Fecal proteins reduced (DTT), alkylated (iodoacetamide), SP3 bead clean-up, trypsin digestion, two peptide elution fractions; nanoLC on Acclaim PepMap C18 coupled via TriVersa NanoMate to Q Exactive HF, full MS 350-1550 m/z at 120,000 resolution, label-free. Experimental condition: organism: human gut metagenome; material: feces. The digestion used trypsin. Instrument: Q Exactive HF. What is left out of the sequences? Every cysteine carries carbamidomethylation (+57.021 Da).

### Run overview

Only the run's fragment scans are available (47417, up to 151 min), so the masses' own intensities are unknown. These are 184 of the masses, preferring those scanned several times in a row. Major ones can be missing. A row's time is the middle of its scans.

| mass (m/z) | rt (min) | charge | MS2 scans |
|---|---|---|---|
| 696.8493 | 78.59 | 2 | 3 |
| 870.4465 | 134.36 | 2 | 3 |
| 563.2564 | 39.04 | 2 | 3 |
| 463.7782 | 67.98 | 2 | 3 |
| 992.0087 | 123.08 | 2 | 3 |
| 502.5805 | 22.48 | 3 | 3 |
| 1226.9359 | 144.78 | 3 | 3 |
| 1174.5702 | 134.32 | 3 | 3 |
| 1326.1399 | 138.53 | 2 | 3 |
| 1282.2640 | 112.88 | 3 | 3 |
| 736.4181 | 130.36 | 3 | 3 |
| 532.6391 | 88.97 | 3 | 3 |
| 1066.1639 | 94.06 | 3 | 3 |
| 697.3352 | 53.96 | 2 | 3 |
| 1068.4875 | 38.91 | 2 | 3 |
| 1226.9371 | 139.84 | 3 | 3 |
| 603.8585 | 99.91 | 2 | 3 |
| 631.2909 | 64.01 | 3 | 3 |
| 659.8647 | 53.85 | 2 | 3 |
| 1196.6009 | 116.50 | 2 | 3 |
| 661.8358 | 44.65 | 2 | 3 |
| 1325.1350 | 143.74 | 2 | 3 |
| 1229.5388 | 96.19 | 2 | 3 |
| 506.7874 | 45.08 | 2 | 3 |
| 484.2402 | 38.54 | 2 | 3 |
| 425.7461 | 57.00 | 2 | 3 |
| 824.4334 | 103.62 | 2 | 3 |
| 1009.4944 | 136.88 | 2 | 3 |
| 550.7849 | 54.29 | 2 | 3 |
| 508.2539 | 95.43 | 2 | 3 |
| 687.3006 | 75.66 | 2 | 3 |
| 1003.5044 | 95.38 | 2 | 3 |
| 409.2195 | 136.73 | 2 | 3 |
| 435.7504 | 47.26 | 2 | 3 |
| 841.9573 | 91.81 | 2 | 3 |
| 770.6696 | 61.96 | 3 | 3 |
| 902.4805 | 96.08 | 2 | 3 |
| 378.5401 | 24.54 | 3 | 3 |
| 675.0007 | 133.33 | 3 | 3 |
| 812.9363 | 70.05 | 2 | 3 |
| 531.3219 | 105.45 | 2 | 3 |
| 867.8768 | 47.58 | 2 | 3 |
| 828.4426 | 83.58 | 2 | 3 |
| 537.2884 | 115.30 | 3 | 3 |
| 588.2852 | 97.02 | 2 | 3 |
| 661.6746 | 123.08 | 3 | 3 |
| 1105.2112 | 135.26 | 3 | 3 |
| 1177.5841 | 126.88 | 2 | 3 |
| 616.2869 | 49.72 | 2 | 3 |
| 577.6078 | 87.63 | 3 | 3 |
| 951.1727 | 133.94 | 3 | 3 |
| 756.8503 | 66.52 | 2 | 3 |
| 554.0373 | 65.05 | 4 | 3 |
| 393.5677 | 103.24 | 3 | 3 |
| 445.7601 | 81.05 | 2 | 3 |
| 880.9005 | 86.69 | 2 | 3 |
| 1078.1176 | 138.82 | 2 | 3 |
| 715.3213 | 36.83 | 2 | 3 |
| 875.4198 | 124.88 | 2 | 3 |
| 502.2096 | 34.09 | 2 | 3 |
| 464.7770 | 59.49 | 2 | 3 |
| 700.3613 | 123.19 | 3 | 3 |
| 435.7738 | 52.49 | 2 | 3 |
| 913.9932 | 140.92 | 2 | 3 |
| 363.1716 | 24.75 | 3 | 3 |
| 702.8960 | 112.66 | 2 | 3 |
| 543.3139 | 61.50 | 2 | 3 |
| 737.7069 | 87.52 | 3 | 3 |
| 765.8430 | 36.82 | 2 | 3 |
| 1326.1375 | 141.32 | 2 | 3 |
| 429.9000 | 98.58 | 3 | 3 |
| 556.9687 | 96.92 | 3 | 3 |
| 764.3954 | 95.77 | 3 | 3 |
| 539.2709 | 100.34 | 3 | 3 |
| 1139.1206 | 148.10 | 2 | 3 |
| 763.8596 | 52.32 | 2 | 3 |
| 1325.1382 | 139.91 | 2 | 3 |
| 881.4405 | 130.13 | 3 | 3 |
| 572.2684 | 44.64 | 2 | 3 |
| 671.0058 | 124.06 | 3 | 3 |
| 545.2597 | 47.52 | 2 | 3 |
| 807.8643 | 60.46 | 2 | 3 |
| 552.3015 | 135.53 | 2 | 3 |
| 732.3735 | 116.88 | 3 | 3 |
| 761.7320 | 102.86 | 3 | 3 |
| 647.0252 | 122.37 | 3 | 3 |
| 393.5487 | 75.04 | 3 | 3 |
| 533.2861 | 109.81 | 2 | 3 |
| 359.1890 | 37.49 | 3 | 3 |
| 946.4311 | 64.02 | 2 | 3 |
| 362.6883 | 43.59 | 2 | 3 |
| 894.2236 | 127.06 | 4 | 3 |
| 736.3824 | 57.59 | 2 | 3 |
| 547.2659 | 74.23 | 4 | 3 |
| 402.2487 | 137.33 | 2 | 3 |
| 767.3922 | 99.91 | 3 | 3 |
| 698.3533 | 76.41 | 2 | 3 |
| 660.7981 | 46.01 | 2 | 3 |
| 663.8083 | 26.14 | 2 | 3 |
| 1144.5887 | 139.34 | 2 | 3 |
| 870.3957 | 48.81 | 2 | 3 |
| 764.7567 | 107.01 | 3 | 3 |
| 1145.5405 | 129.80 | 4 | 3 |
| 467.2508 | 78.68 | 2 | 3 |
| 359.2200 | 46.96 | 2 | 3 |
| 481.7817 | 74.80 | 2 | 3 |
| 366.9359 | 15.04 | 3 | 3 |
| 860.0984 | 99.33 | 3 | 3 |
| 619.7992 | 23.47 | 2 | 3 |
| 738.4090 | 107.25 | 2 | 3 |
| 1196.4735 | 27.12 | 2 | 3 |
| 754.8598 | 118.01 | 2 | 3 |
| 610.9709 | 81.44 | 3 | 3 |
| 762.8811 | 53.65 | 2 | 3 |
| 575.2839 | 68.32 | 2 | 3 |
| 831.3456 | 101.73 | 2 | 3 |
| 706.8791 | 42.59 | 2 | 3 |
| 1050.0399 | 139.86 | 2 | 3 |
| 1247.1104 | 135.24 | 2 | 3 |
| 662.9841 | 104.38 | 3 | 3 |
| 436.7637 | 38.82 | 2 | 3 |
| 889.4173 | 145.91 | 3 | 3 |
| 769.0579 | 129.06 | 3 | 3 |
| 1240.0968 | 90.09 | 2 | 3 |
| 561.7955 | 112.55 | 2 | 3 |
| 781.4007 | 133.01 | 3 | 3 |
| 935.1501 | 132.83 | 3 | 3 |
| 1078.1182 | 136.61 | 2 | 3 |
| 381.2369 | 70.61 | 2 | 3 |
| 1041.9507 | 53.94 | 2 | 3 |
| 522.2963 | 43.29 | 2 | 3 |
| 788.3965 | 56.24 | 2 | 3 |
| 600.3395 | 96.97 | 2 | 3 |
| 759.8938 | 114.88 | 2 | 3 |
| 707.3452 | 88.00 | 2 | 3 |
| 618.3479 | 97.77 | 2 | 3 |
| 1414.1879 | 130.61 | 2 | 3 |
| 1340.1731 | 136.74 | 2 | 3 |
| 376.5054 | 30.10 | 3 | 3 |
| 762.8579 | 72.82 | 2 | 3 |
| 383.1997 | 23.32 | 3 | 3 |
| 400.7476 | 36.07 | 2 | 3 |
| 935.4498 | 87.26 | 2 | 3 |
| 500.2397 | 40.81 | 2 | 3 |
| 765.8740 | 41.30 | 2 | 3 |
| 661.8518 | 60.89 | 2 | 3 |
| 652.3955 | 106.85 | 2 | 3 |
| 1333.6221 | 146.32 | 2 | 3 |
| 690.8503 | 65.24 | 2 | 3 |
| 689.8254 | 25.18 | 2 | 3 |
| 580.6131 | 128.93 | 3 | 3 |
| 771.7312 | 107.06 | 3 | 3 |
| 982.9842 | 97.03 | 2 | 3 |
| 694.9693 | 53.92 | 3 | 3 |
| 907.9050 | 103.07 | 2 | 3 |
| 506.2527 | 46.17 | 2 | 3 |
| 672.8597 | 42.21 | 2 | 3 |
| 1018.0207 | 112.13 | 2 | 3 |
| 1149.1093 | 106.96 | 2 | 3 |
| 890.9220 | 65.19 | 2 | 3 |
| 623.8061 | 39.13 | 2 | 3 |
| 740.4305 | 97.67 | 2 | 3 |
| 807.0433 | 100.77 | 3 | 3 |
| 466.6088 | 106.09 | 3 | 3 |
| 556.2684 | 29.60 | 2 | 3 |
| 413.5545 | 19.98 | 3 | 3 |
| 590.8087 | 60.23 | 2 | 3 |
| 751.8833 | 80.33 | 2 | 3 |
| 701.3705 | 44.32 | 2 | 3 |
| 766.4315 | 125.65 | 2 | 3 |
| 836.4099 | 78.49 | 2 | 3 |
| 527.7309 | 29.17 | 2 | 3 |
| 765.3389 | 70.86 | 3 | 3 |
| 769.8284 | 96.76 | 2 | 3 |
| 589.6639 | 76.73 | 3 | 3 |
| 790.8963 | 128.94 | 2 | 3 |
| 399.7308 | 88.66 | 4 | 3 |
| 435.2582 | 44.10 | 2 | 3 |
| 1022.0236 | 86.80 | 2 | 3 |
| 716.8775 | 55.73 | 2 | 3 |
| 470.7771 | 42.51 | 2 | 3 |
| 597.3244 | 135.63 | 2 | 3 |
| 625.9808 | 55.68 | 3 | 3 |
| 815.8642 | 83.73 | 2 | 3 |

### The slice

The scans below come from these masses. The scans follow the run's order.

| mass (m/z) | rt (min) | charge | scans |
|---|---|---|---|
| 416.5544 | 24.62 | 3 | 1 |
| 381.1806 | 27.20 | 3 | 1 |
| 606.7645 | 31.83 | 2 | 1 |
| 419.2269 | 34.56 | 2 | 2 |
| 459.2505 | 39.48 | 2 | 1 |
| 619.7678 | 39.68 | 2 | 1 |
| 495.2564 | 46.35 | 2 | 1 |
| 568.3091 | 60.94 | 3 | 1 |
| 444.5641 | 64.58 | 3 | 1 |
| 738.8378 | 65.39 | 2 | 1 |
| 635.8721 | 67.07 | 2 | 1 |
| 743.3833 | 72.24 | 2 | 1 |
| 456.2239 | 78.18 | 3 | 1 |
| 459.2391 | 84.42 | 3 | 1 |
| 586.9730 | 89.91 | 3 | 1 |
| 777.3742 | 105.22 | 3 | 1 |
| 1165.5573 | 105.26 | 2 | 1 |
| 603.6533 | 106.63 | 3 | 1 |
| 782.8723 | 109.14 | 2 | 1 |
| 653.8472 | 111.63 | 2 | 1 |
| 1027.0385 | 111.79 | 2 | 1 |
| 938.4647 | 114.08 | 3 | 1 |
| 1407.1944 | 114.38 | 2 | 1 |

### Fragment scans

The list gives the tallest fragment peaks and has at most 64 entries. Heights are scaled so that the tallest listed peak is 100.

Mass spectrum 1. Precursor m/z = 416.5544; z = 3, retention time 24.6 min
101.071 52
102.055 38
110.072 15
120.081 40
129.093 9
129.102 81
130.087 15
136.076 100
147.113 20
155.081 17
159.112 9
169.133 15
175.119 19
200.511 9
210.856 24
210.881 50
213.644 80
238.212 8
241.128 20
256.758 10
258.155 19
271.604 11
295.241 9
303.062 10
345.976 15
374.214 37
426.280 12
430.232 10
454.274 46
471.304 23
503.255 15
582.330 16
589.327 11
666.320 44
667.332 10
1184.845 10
Identified fragments:
175.119: y_1
374.214: y_3
503.255: y_4
666.320: y_5
258.155: b_2
454.274: b_4
582.330: b_5
241.128: b_2-17
426.280: a_4
101.071: immonium Q
102.055: immonium E
136.076: immonium Y
Proposed peptide: TRPVQYEQAR
Confidence: 98%

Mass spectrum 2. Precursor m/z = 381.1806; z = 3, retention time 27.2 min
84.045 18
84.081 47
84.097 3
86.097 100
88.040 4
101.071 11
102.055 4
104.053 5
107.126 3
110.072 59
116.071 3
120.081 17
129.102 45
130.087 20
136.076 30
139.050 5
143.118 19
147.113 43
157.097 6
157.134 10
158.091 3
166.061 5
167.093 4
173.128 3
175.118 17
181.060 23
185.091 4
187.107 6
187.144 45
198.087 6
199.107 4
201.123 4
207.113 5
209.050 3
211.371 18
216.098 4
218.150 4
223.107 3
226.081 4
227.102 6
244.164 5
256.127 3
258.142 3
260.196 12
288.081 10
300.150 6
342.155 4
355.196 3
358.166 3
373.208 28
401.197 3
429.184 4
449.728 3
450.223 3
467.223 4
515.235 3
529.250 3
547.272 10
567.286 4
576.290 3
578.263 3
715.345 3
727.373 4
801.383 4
Identified fragments:
147.113: y_1
373.208: y_3
187.107: y_3^2
567.286: y_5
801.383: y_7
401.197: y_7^2
449.728: y_8^2
300.150: y_8^3
129.102: y_1-18
130.087: y_1-17
258.142: y_2-18
355.196: y_3-18
226.081: b_2-18
101.071: a_1
216.098: a_2
342.155: int FGH
429.184: int SFGH
84.045: immonium E-18
84.081: immonium K-17
88.040: immonium D
102.055: immonium E
110.072: immonium H
120.081: immonium F
Proposed peptide: QDPSFGHPEK
Confidence: 95%

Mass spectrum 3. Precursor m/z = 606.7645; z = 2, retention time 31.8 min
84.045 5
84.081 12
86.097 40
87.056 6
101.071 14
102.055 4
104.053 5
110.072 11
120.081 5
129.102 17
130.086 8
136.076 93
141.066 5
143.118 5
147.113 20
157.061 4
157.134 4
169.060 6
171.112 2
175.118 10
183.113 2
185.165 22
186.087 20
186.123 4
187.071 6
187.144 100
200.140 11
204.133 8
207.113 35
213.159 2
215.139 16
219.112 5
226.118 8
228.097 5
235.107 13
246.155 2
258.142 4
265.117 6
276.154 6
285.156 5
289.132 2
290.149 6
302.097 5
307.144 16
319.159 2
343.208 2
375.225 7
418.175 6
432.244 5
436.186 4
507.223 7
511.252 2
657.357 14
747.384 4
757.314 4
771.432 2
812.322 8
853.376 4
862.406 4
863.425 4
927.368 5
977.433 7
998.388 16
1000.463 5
Identified fragments:
147.113: y_1
307.144: y_2
436.186: y_3
507.223: y_4
812.322: y_7
998.388: y_9
215.139: b_2
129.102: y_1-18
130.086: y_1-17
289.132: y_2-18
418.175: y_3-18
187.144: a_2
84.045: immonium E-18
84.081: immonium K-17
86.097: immonium L/I
102.055: immonium E
104.053: immonium M
Proposed peptide: TIADSSMAECK
Confidence: 99%

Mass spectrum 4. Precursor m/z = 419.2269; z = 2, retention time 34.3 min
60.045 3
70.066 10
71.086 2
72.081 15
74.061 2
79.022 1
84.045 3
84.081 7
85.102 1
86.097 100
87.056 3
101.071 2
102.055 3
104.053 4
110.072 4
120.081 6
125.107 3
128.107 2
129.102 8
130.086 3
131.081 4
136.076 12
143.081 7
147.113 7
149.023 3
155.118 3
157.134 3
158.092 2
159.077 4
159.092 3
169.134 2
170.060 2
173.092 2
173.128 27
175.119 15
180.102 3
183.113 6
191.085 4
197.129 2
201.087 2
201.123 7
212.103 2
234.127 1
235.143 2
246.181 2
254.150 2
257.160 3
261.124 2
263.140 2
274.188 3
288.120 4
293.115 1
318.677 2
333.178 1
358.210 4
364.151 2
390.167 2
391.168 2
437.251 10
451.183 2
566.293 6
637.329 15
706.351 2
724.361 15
Identified fragments:
175.119: y_1
274.188: y_2
437.251: y_3
566.293: y_4
637.329: y_5
724.361: y_6
201.123: b_2
158.092: y_1-17
257.160: y_2-17
706.351: y_6-18
183.113: b_2-18
254.150: b_3-18
173.128: a_2
131.081: int SA-28
159.077: int SA
173.092: int AE-28
201.087: int AE
235.143: int YV-28
263.140: int YV
288.120: int SAE
293.115: int EY
364.151: int AEY
451.183: int SAEY
60.045: immonium S
72.081: immonium V
84.045: immonium E-18
86.097: immonium L/I
102.055: immonium E
136.076: immonium Y
Proposed peptide: LSAEYVR
Confidence: 98%

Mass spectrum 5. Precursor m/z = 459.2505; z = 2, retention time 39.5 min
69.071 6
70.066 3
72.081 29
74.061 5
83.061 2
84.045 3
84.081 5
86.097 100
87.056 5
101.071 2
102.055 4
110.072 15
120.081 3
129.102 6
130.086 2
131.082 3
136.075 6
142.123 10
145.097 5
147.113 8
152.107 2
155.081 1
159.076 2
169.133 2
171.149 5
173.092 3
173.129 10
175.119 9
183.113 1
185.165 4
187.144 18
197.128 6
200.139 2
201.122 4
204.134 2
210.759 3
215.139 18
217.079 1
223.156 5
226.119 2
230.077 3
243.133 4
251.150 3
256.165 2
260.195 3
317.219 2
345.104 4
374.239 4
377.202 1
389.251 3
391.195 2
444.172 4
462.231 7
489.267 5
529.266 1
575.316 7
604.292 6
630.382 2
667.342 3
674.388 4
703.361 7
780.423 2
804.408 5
Identified fragments:
147.113: y_1
260.195: y_2
374.239: y_3
489.267: y_4
604.292: y_5
703.361: y_6
804.408: y_7
215.139: b_2
129.102: y_1-18
130.086: y_1-17
197.128: b_2-18
187.144: a_2
173.129: int TV-28
183.113: int TV-18
201.122: int TV
230.077: int DN
345.104: int DDN
444.172: int VDDN
72.081: immonium V
74.061: immonium T
84.081: immonium K-17
86.097: immonium L/I
87.056: immonium N
Proposed peptide: ITVDDNIK
Confidence: 99%

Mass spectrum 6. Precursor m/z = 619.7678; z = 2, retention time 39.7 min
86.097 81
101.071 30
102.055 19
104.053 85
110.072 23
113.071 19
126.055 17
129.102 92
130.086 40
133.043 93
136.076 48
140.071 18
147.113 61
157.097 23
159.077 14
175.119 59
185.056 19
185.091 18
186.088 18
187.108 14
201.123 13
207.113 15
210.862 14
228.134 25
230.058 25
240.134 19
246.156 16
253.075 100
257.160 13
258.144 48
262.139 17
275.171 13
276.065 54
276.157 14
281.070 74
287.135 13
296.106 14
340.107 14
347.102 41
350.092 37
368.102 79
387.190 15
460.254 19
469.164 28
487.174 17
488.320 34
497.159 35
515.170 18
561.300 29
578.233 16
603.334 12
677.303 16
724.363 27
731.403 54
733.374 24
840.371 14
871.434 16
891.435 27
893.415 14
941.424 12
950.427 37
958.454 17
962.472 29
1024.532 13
Identified fragments:
175.119: y_1
488.320: y_4
731.403: y_7
891.435: y_8
962.472: y_9
276.065: b_2
347.102: b_3
133.043: a_1
387.190: int ADTV
86.097: immonium L/I
Proposed peptide: CDACGADTVLR as its M+1 isotope
Confidence: 99%

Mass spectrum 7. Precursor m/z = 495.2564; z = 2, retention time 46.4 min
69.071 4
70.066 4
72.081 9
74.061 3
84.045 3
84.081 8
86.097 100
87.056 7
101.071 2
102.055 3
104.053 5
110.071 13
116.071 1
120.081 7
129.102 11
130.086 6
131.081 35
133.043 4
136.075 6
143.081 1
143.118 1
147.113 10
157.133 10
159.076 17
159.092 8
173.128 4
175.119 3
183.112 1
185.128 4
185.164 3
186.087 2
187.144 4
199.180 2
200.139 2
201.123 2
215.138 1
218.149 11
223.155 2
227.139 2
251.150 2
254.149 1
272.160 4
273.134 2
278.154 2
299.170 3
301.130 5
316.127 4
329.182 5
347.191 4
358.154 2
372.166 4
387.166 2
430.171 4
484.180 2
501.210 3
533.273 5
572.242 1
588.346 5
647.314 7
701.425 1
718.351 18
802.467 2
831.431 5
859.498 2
Identified fragments:
147.113: y_1
218.149: y_2
347.191: y_3
533.273: y_4
647.314: y_5
718.351: y_6
831.431: y_7
159.076: b_2
272.160: b_3
129.102: y_1-18
130.086: y_1-17
200.139: y_2-18
201.123: y_2-17
329.182: y_3-18
254.149: b_3-18
131.081: a_2
157.133: int AI-28
185.128: int AI
186.087: int AN
273.134: int NW-28
299.170: int IAN
301.130: int NW
316.127: int WE
372.166: int ANW
387.166: int WEA
430.171: int NWE
501.210: int ANWE
84.045: immonium E-18
84.081: immonium K-17
86.097: immonium L/I
87.056: immonium N
102.055: immonium E
159.092: immonium W
Proposed peptide: SAIANWEAK
Confidence: 99%

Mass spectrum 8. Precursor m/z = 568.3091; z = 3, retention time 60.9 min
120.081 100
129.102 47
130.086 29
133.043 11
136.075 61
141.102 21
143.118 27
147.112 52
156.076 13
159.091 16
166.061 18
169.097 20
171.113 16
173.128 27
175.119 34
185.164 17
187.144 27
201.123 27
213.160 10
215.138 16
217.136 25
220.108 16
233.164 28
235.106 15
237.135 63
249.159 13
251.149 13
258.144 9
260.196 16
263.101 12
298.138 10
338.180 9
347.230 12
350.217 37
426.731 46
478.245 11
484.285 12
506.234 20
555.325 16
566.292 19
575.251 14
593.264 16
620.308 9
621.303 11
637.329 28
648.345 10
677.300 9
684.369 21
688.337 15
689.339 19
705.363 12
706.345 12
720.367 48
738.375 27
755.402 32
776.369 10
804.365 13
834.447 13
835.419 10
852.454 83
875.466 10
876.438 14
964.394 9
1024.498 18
Identified fragments:
147.112: y_1
260.196: y_2
347.230: y_3
484.285: y_4
555.325: y_5
684.369: y_6
755.402: y_7
852.454: y_8
426.731: y_8^2
237.135: b_2
350.217: b_3
566.292: b_5
637.329: b_6
738.375: b_7
129.102: y_1-18
130.086: y_1-17
834.447: y_8-18
720.367: b_7-18
298.138: int PAE
338.180: int HSI
506.234: int PAEAH
593.264: int PAEAHS
Proposed peptide: VHITDATIPAEAHSIK
Confidence: 99%

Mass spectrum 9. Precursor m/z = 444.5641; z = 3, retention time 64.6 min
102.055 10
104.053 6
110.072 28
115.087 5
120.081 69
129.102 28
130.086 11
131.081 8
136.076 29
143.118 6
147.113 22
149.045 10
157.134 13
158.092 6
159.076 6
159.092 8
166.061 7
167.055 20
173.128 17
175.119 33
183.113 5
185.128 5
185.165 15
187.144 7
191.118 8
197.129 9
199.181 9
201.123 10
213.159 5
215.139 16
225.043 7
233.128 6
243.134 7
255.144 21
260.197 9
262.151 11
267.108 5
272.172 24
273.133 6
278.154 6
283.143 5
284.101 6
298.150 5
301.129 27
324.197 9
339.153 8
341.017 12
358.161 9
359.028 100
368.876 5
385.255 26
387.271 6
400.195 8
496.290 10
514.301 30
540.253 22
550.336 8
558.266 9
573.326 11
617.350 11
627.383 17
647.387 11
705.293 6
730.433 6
Identified fragments:
175.119: y_1
272.172: y_2
385.255: y_3
514.301: y_4
627.383: y_5
301.129: b_2
400.195: b_3
558.266: b_5
158.092: y_1-17
255.144: y_2-17
496.290: y_4-18
540.253: b_5-18
273.133: a_2
102.055: immonium E
104.053: immonium M
110.072: immonium H
136.076: immonium Y
Proposed peptide: YHVGTM[+15.9949]IEIPR
Confidence: 99%

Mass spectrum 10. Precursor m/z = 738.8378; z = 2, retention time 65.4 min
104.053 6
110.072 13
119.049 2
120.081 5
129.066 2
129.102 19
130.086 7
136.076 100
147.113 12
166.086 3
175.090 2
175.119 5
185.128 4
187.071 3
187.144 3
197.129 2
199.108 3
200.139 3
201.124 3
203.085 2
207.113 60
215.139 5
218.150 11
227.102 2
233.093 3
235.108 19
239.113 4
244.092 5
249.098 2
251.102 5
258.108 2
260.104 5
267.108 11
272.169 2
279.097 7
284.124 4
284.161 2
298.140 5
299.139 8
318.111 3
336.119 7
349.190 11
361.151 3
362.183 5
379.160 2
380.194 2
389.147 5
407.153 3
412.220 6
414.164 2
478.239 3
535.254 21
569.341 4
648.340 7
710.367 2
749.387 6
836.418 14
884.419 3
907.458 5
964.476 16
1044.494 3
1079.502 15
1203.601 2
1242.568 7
Identified fragments:
147.113: y_1
218.150: y_2
349.190: y_3
535.254: y_5
648.340: y_6
749.387: y_7
836.418: y_8
907.458: y_9
964.476: y_10
1079.502: y_11
1242.568: y_12
235.108: b_2
129.102: y_1-18
130.086: y_1-17
200.139: y_2-18
201.124: y_2-17
207.113: a_2
129.066: int GA
175.090: int MA-28
187.071: int GE
187.144: int TI-28
197.129: int TI-18
203.085: int MA
215.139: int TI
244.092: int DGA
251.102: int YD-28
279.097: int YD
318.111: int GEM
336.119: int YDG
389.147: int GEMA
407.153: int YDGA
104.053: immonium M
136.076: immonium Y
Proposed peptide: AYYDGASTIGEMAK
Confidence: 99%

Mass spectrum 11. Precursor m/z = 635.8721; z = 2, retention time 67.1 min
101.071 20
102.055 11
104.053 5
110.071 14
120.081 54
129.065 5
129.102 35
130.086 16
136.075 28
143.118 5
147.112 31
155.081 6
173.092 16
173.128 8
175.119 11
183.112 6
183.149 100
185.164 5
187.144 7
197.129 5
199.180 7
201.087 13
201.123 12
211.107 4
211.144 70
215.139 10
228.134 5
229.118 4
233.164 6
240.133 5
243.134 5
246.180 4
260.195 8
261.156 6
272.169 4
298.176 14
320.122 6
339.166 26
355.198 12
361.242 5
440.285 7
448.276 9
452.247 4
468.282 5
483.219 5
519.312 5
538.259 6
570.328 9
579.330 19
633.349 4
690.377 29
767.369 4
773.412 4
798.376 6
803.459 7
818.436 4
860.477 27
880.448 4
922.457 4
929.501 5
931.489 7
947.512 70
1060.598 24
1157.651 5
Identified fragments:
147.112: y_1
260.195: y_2
361.242: y_3
448.276: y_4
519.312: y_5
633.349: y_6
1060.598: y_10
1157.651: y_11
579.330: y_11^2
211.144: b_2
440.285: b_4
129.102: y_1-18
130.086: y_1-17
570.328: y_11-18^2
183.149: a_2
Proposed peptide: IPKTTPNASTLK
Confidence: 99%

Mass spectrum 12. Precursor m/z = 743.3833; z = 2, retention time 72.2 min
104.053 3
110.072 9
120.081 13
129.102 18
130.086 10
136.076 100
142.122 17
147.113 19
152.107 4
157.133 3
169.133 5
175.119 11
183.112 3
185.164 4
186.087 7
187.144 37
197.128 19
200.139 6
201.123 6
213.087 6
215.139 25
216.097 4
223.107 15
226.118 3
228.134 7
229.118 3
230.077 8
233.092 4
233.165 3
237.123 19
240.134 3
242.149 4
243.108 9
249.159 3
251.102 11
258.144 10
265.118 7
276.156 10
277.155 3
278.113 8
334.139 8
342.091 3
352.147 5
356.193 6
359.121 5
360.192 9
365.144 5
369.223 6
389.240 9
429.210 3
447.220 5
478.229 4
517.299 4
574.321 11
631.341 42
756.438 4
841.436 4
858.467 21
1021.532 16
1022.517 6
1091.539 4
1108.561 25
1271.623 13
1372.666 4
Identified fragments:
147.113: y_1
276.156: y_2
389.240: y_3
517.299: y_4
574.321: y_5
631.341: y_6
858.467: y_8
1021.532: y_9
1108.561: y_10
1271.623: y_11
1372.666: y_12
215.139: b_2
129.102: y_1-18
130.086: y_1-17
258.144: y_2-18
841.436: y_8-17
1091.539: y_10-17
197.128: b_2-18
360.192: b_3-18
447.220: b_4-18
187.144: a_2
186.087: int GQ
200.139: int NL-28
223.107: int YS-28
228.134: int NL
233.092: int YS-18
237.123: int TY-28
242.149: int QL
243.108: int GGQ
251.102: int YS
265.118: int TY
278.113: int YN
356.193: int LGGQ
365.144: int SYN
478.229: int SYNL
136.076: immonium Y
Proposed peptide: ITYSYNLGGQLEK
Confidence: 99%

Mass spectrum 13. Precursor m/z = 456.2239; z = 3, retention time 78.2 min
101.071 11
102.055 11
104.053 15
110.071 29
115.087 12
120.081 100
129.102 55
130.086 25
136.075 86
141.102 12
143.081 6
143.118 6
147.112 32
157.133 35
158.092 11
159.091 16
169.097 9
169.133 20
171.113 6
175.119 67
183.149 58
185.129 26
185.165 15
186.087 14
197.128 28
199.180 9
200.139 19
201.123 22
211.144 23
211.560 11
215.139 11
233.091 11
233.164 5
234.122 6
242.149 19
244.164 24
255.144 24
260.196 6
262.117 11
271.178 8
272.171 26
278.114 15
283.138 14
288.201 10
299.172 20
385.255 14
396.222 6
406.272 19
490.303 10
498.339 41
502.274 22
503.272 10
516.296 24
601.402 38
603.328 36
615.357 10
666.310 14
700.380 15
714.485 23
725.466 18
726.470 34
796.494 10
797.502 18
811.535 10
Identified fragments:
175.119: y_1
272.171: y_2
385.255: y_3
516.296: y_4
603.328: y_5
700.380: y_6
278.114: b_2
158.092: y_1-17
255.144: y_2-17
104.053: immonium M
120.081: immonium F
136.075: immonium Y
Proposed peptide: YNFNAGPSMLPR
Confidence: 99%

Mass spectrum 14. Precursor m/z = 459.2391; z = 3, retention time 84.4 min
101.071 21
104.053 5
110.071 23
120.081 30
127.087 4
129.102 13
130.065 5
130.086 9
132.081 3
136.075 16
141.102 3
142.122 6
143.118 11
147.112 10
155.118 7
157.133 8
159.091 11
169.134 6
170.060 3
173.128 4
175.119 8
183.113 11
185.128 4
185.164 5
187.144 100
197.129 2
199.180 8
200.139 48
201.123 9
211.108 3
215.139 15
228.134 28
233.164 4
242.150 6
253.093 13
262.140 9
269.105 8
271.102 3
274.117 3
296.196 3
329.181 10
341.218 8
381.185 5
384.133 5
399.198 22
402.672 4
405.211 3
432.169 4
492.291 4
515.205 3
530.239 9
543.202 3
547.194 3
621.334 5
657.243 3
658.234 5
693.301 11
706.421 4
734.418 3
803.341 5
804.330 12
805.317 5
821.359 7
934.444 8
Identified fragments:
147.112: y_1
262.140: y_2
399.198: y_3
530.239: y_4
693.301: y_5
821.359: y_6
934.444: y_7
215.139: b_2
329.181: b_3
129.102: y_1-18
130.086: y_1-17
381.185: y_3-18
804.330: y_6-17
402.672: y_6-17^2
197.129: b_2-18
187.144: a_2
200.139: int LN-28
228.134: int LN
242.150: int IQ
253.093: int HD
269.105: int MH
341.218: int LNL
384.133: int MHD
405.211: int IQY
432.169: int YMH
547.194: int YMHD
101.071: immonium Q
104.053: immonium M
110.071: immonium H
136.075: immonium Y
Proposed peptide: TLNLIQYMHDK
Confidence: 99%

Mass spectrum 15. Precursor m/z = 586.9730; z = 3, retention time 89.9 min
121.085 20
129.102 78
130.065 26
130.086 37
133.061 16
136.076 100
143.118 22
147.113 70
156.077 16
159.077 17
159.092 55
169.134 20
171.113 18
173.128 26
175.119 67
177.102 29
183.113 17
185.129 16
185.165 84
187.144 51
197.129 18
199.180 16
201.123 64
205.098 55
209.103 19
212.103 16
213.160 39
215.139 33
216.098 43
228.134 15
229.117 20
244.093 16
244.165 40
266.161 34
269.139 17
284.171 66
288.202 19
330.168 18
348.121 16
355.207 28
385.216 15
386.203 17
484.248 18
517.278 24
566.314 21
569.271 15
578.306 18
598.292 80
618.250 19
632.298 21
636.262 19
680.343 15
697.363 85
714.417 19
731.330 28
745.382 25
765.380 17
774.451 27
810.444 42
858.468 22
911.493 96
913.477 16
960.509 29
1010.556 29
Identified fragments:
147.113: y_1
284.171: y_2
355.207: y_3
484.248: y_4
598.292: y_5
697.363: y_6
810.444: y_7
911.493: y_8
1010.556: y_9
205.098: b_2
636.262: b_6
129.102: y_1-18
130.086: y_1-17
266.161: y_2-18
618.250: b_6-18
731.330: b_7-18
177.102: a_2
330.168: int TDL
Proposed peptide: FGTNTDLVTLVNEAHK
Confidence: 99%

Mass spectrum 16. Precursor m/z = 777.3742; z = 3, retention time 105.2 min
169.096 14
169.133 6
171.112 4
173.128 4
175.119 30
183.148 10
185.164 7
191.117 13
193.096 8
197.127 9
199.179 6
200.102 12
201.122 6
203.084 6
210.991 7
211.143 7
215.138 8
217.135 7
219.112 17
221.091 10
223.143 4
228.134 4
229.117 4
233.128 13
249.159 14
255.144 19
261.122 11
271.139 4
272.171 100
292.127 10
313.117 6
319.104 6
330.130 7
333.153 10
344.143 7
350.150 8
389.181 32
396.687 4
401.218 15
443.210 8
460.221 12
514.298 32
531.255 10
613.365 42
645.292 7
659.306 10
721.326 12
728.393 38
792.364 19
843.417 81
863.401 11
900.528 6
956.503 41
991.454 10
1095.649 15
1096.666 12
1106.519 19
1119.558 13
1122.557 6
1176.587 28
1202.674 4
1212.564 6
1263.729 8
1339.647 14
Identified fragments:
175.119: y_1
272.171: y_2
401.218: y_3
514.298: y_4
613.365: y_5
728.393: y_6
843.417: y_7
956.503: y_8
1119.558: y_9
1176.587: y_10
1339.647: y_11
219.112: b_2
333.153: b_3
721.326: b_6
792.364: b_7
863.401: b_8
991.454: b_9
255.144: y_2-17
191.117: a_2
193.096: int YG-28
200.102: int QA
201.122: int ID-28
221.091: int YG
229.117: int ID
233.128: int PY-28
261.122: int PY
271.139: int QAA
292.127: int YQ
330.130: int DDV
344.143: int IDD
389.181: int PYQ
443.210: int IDDV
460.221: int PYQA
531.255: int PYQAA
Proposed peptide: FANPYQAAQYGYIDDVIEPR
Confidence: 99%

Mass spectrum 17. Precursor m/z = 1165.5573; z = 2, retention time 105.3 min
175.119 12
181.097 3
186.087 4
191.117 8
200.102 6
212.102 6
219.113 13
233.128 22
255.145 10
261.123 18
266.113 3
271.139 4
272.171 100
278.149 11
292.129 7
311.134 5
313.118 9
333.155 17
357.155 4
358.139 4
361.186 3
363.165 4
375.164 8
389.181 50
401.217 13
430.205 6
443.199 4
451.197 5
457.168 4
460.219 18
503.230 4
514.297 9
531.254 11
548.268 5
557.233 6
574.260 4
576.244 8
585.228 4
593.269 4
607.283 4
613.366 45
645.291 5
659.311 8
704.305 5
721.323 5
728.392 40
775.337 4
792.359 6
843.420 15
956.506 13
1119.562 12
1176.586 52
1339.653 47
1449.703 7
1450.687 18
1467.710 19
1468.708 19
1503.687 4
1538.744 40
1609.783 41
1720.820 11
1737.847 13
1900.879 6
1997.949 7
The same neutral mass as scan 16, at another charge and at about the same time. Shared peaks include that scan's y_4, y_5, y_6, y_7, y_8, y_9, y_10 and y_11.
Identified fragments:
175.119: y_1
272.171: y_2
401.217: y_3
514.297: y_4
613.366: y_5
728.392: y_6
843.420: y_7
956.506: y_8
1119.562: y_9
1176.586: y_10
1339.653: y_11
1467.710: y_12
1538.744: y_13
1609.783: y_14
1737.847: y_15
1997.949: y_17
219.113: b_2
333.155: b_3
430.205: b_4
593.269: b_5
721.323: b_6
792.359: b_7
255.145: y_2-17
1449.703: y_12-18
1450.687: y_12-17
1720.820: y_15-17
576.244: b_5-17
704.305: b_6-17
775.337: b_7-17
191.117: a_2
186.087: int AN
200.102: int QA
212.102: int NP
233.128: int PY-28
261.123: int PY
271.139: int QAA
292.129: int YQ
363.165: int YQA
375.164: int NPY
389.181: int PYQ
460.219: int PYQA
531.254: int PYQAA
659.311: int PYQAAQ
1468.708: y_12+i
Proposed peptide: FANPYQAAQYGYIDDVIEPR
Confidence: 99%

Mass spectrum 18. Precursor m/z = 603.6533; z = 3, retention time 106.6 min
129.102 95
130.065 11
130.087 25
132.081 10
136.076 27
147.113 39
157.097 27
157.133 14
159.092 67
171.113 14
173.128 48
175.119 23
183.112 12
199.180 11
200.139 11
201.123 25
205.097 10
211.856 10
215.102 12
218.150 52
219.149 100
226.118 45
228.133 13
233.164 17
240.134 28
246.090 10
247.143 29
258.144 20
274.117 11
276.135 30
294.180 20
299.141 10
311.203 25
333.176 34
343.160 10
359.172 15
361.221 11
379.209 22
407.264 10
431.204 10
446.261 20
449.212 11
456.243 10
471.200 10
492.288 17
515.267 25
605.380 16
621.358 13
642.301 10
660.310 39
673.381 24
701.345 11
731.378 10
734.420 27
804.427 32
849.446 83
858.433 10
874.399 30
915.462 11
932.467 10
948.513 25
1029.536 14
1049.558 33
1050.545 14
Identified fragments:
147.113: y_1
218.150: y_2
333.176: y_3
446.261: y_4
673.381: y_6
804.427: y_7
1029.536: y_9
515.267: y_9^2
247.143: b_2
129.102: y_1-18
130.087: y_1-17
200.139: y_2-18
201.123: y_2-17
915.462: y_8-17
219.149: a_2
228.133: int VAG
240.134: int IGS-18
258.144: int IGS
276.135: int AGF
359.172: int MNL
456.243: int NLID
471.200: int PQMN
Proposed peptide: FVAGFIGSPQMNLIDAK as its M+1 isotope
Confidence: 99%

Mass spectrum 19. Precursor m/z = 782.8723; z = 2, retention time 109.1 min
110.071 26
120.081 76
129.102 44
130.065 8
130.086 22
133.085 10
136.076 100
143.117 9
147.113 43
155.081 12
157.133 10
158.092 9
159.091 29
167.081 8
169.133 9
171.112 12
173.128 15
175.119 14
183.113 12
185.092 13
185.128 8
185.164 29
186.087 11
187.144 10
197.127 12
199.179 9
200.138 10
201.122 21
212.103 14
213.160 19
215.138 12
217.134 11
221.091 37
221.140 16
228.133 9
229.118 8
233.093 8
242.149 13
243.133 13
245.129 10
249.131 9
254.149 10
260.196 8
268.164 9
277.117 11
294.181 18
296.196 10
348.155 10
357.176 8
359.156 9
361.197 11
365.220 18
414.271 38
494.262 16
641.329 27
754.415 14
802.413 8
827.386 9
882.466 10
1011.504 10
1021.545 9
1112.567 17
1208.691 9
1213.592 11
Identified fragments:
147.113: y_1
294.181: y_2
365.220: y_3
494.262: y_4
641.329: y_5
754.415: y_6
882.466: y_7
1011.504: y_8
1112.567: y_9
1213.592: y_10
221.091: b_2
129.102: y_1-18
130.086: y_1-17
348.155: int FEA
359.156: int TEQ
120.081: immonium F
136.076: immonium Y
Proposed peptide: YGMTTEQIFEAFK
Confidence: 99%

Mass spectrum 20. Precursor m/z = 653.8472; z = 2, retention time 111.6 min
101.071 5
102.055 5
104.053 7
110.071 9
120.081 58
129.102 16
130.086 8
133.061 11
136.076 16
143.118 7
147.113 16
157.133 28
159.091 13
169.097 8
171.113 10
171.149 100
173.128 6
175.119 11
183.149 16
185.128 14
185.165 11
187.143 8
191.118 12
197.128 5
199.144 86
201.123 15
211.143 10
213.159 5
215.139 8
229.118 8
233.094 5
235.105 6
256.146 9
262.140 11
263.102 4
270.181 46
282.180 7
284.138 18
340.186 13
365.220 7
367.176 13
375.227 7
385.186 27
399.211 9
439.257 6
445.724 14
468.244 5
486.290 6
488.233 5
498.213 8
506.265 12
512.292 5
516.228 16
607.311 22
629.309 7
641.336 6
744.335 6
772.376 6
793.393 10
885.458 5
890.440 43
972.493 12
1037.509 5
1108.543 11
Identified fragments:
147.113: y_1
262.140: y_2
375.227: y_3
506.265: y_4
607.311: y_5
793.393: y_6
890.440: y_7
445.724: y_7^2
1037.509: y_8
1108.543: y_9
199.144: b_2
270.181: b_3
129.102: y_1-18
130.086: y_1-17
171.149: a_2
143.118: int VA-28
171.113: int VA
201.123: int ID-28
229.118: int ID
233.094: int TM
256.146: int PW-28
284.138: int PW
367.176: int PWT-18
385.186: int PWT
516.228: int PWTM
629.309: int PWTMI
744.335: int PWTMID
104.053: immonium M
120.081: immonium F
159.091: immonium W
Proposed peptide: VVAFPWTMIDK
Confidence: 99%

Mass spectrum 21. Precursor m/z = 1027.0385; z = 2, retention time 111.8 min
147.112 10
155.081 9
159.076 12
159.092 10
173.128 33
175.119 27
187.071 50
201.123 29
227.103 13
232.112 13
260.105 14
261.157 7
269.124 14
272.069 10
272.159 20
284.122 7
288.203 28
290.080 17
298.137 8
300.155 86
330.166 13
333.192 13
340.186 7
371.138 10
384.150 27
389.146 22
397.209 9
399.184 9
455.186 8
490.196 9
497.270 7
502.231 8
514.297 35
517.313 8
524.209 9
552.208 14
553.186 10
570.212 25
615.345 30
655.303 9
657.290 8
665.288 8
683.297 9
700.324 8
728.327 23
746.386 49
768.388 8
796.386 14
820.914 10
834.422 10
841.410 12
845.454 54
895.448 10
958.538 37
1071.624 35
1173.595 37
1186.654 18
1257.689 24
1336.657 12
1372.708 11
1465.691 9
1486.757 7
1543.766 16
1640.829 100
Identified fragments:
175.119: y_1
288.203: y_2
514.297: y_4
615.345: y_5
746.386: y_6
845.454: y_7
958.538: y_8
1071.624: y_9
1186.654: y_10
1257.689: y_11
1372.708: y_12
1486.757: y_13
1543.766: y_14
1640.829: y_15
820.914: y_15^2
187.071: b_2
300.155: b_3
796.386: b_8
497.270: y_4-17
159.076: a_2
272.159: a_3
768.388: a_8
155.081: int PG
227.103: int PE
269.124: int PGN
340.186: int PEL
384.150: int PGND
455.186: int PGNDA
570.212: int PGNDAD
Proposed peptide: GEILPGNDADLLVMTPELR
Confidence: 99%
Probable second peptide in the scan: SLECVEYPELGMEAIWK, charge 2, m/z 1027.48; its peaks: y_1 147.112, b_2 201.123, b_3 330.166, y_2 333.192, b_4 490.196, y_4 517.313, y_7 834.422, y_10 1173.595, y_11 1336.657

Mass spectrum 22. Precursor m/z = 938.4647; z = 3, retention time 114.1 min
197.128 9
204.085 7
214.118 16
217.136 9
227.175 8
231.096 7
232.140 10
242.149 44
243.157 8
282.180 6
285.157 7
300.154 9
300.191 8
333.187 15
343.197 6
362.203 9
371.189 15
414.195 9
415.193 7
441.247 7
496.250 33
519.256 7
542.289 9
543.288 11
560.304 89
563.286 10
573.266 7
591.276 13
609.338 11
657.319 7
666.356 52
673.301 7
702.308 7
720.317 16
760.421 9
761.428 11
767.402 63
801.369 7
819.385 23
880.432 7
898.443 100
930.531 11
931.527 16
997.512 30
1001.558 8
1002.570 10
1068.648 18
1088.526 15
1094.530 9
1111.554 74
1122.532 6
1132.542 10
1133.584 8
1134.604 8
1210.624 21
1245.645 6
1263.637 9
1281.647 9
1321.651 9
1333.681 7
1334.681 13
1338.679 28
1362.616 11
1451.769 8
Identified fragments:
232.140: y_2
333.187: y_3
496.250: y_4
609.338: y_5
666.356: y_6
767.402: y_7
898.443: y_8
997.512: y_9
1111.554: y_10
1210.624: y_11
1338.679: y_13
1451.769: y_14
242.149: b_3
371.189: b_4
591.276: b_6
720.317: b_7
819.385: b_8
1362.616: b_13
880.432: y_8-18
1094.530: y_10-17
1321.651: y_13-17
573.266: b_6-18
702.308: b_7-18
801.369: b_8-18
343.197: a_4
563.286: a_6
214.118: int VN
231.096: int TE
285.157: int VGQ
300.154: int GLE
414.195: int EVGQ
415.193: int GQQT
Proposed peptide: AGLEGYEVGQQTELGAVNVMTGIYTGR
Confidence: 99%

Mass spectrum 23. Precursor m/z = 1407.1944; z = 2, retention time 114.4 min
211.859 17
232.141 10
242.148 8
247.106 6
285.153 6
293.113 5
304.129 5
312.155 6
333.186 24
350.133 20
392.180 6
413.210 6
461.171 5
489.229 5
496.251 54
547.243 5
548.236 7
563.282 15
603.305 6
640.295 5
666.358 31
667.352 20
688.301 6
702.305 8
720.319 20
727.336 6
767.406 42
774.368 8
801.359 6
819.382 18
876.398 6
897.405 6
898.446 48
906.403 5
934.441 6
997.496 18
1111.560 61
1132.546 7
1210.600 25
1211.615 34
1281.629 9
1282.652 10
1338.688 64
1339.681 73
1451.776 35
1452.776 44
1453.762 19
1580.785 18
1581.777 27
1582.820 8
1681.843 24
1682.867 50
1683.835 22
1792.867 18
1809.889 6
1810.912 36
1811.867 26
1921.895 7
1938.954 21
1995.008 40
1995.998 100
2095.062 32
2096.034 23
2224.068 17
Same neutral mass as scan 22, in a different charge state and at about the same time. The peaks in common include that scan's y_4, y_6, y_7, y_8, y_9, y_10, y_13 and y_14.
Identified fragments:
232.141: y_2
333.186: y_3
496.251: y_4
666.358: y_6
767.406: y_7
898.446: y_8
997.496: y_9
1111.560: y_10
1338.688: y_13
1451.776: y_14
1580.785: y_15
1681.843: y_16
1809.889: y_17
1995.008: y_19
242.148: b_3
720.319: b_7
819.382: b_8
876.398: b_9
1132.546: b_11
1792.867: y_17-17
702.305: b_7-18
285.153: int VGQ
293.113: int YE
350.133: int EGY
392.180: int YEV
1339.681: y_13+i
1452.776: y_14+i
1581.777: y_15+i
Proposed peptide: AGLEGYEVGQQTELGAVNVMTGIYTGR
Confidence: 99%

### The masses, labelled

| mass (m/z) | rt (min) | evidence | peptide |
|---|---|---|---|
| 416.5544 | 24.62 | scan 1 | TRPVQYEQAR |
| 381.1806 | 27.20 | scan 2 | QDPSFGHPEK |
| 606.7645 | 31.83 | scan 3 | TIADSSMAECK |
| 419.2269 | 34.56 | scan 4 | LSAEYVR |
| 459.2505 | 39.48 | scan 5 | ITVDDNIK |
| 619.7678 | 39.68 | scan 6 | CDACGADTVLR as its M+1 isotope |
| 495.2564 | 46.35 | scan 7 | SAIANWEAK |
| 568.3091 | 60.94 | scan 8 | VHITDATIPAEAHSIK |
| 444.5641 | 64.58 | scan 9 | YHVGTM[+15.9949]IEIPR |
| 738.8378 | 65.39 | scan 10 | AYYDGASTIGEMAK |
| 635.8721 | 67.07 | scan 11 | IPKTTPNASTLK |
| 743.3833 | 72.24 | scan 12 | ITYSYNLGGQLEK |
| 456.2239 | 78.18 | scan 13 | YNFNAGPSMLPR |
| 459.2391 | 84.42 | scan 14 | TLNLIQYMHDK |
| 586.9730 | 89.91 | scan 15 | FGTNTDLVTLVNEAHK |
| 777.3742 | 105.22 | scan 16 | FANPYQAAQYGYIDDVIEPR |
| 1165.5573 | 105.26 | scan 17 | FANPYQAAQYGYIDDVIEPR |
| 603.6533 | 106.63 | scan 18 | FVAGFIGSPQMNLIDAK as its M+1 isotope |
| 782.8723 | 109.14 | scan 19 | YGMTTEQIFEAFK |
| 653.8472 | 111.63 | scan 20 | VVAFPWTMIDK |
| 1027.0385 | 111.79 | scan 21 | GEILPGNDADLLVMTPELR |
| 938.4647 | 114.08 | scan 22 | AGLEGYEVGQQTELGAVNVMTGIYTGR |
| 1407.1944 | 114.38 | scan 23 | AGLEGYEVGQQTELGAVNVMTGIYTGR |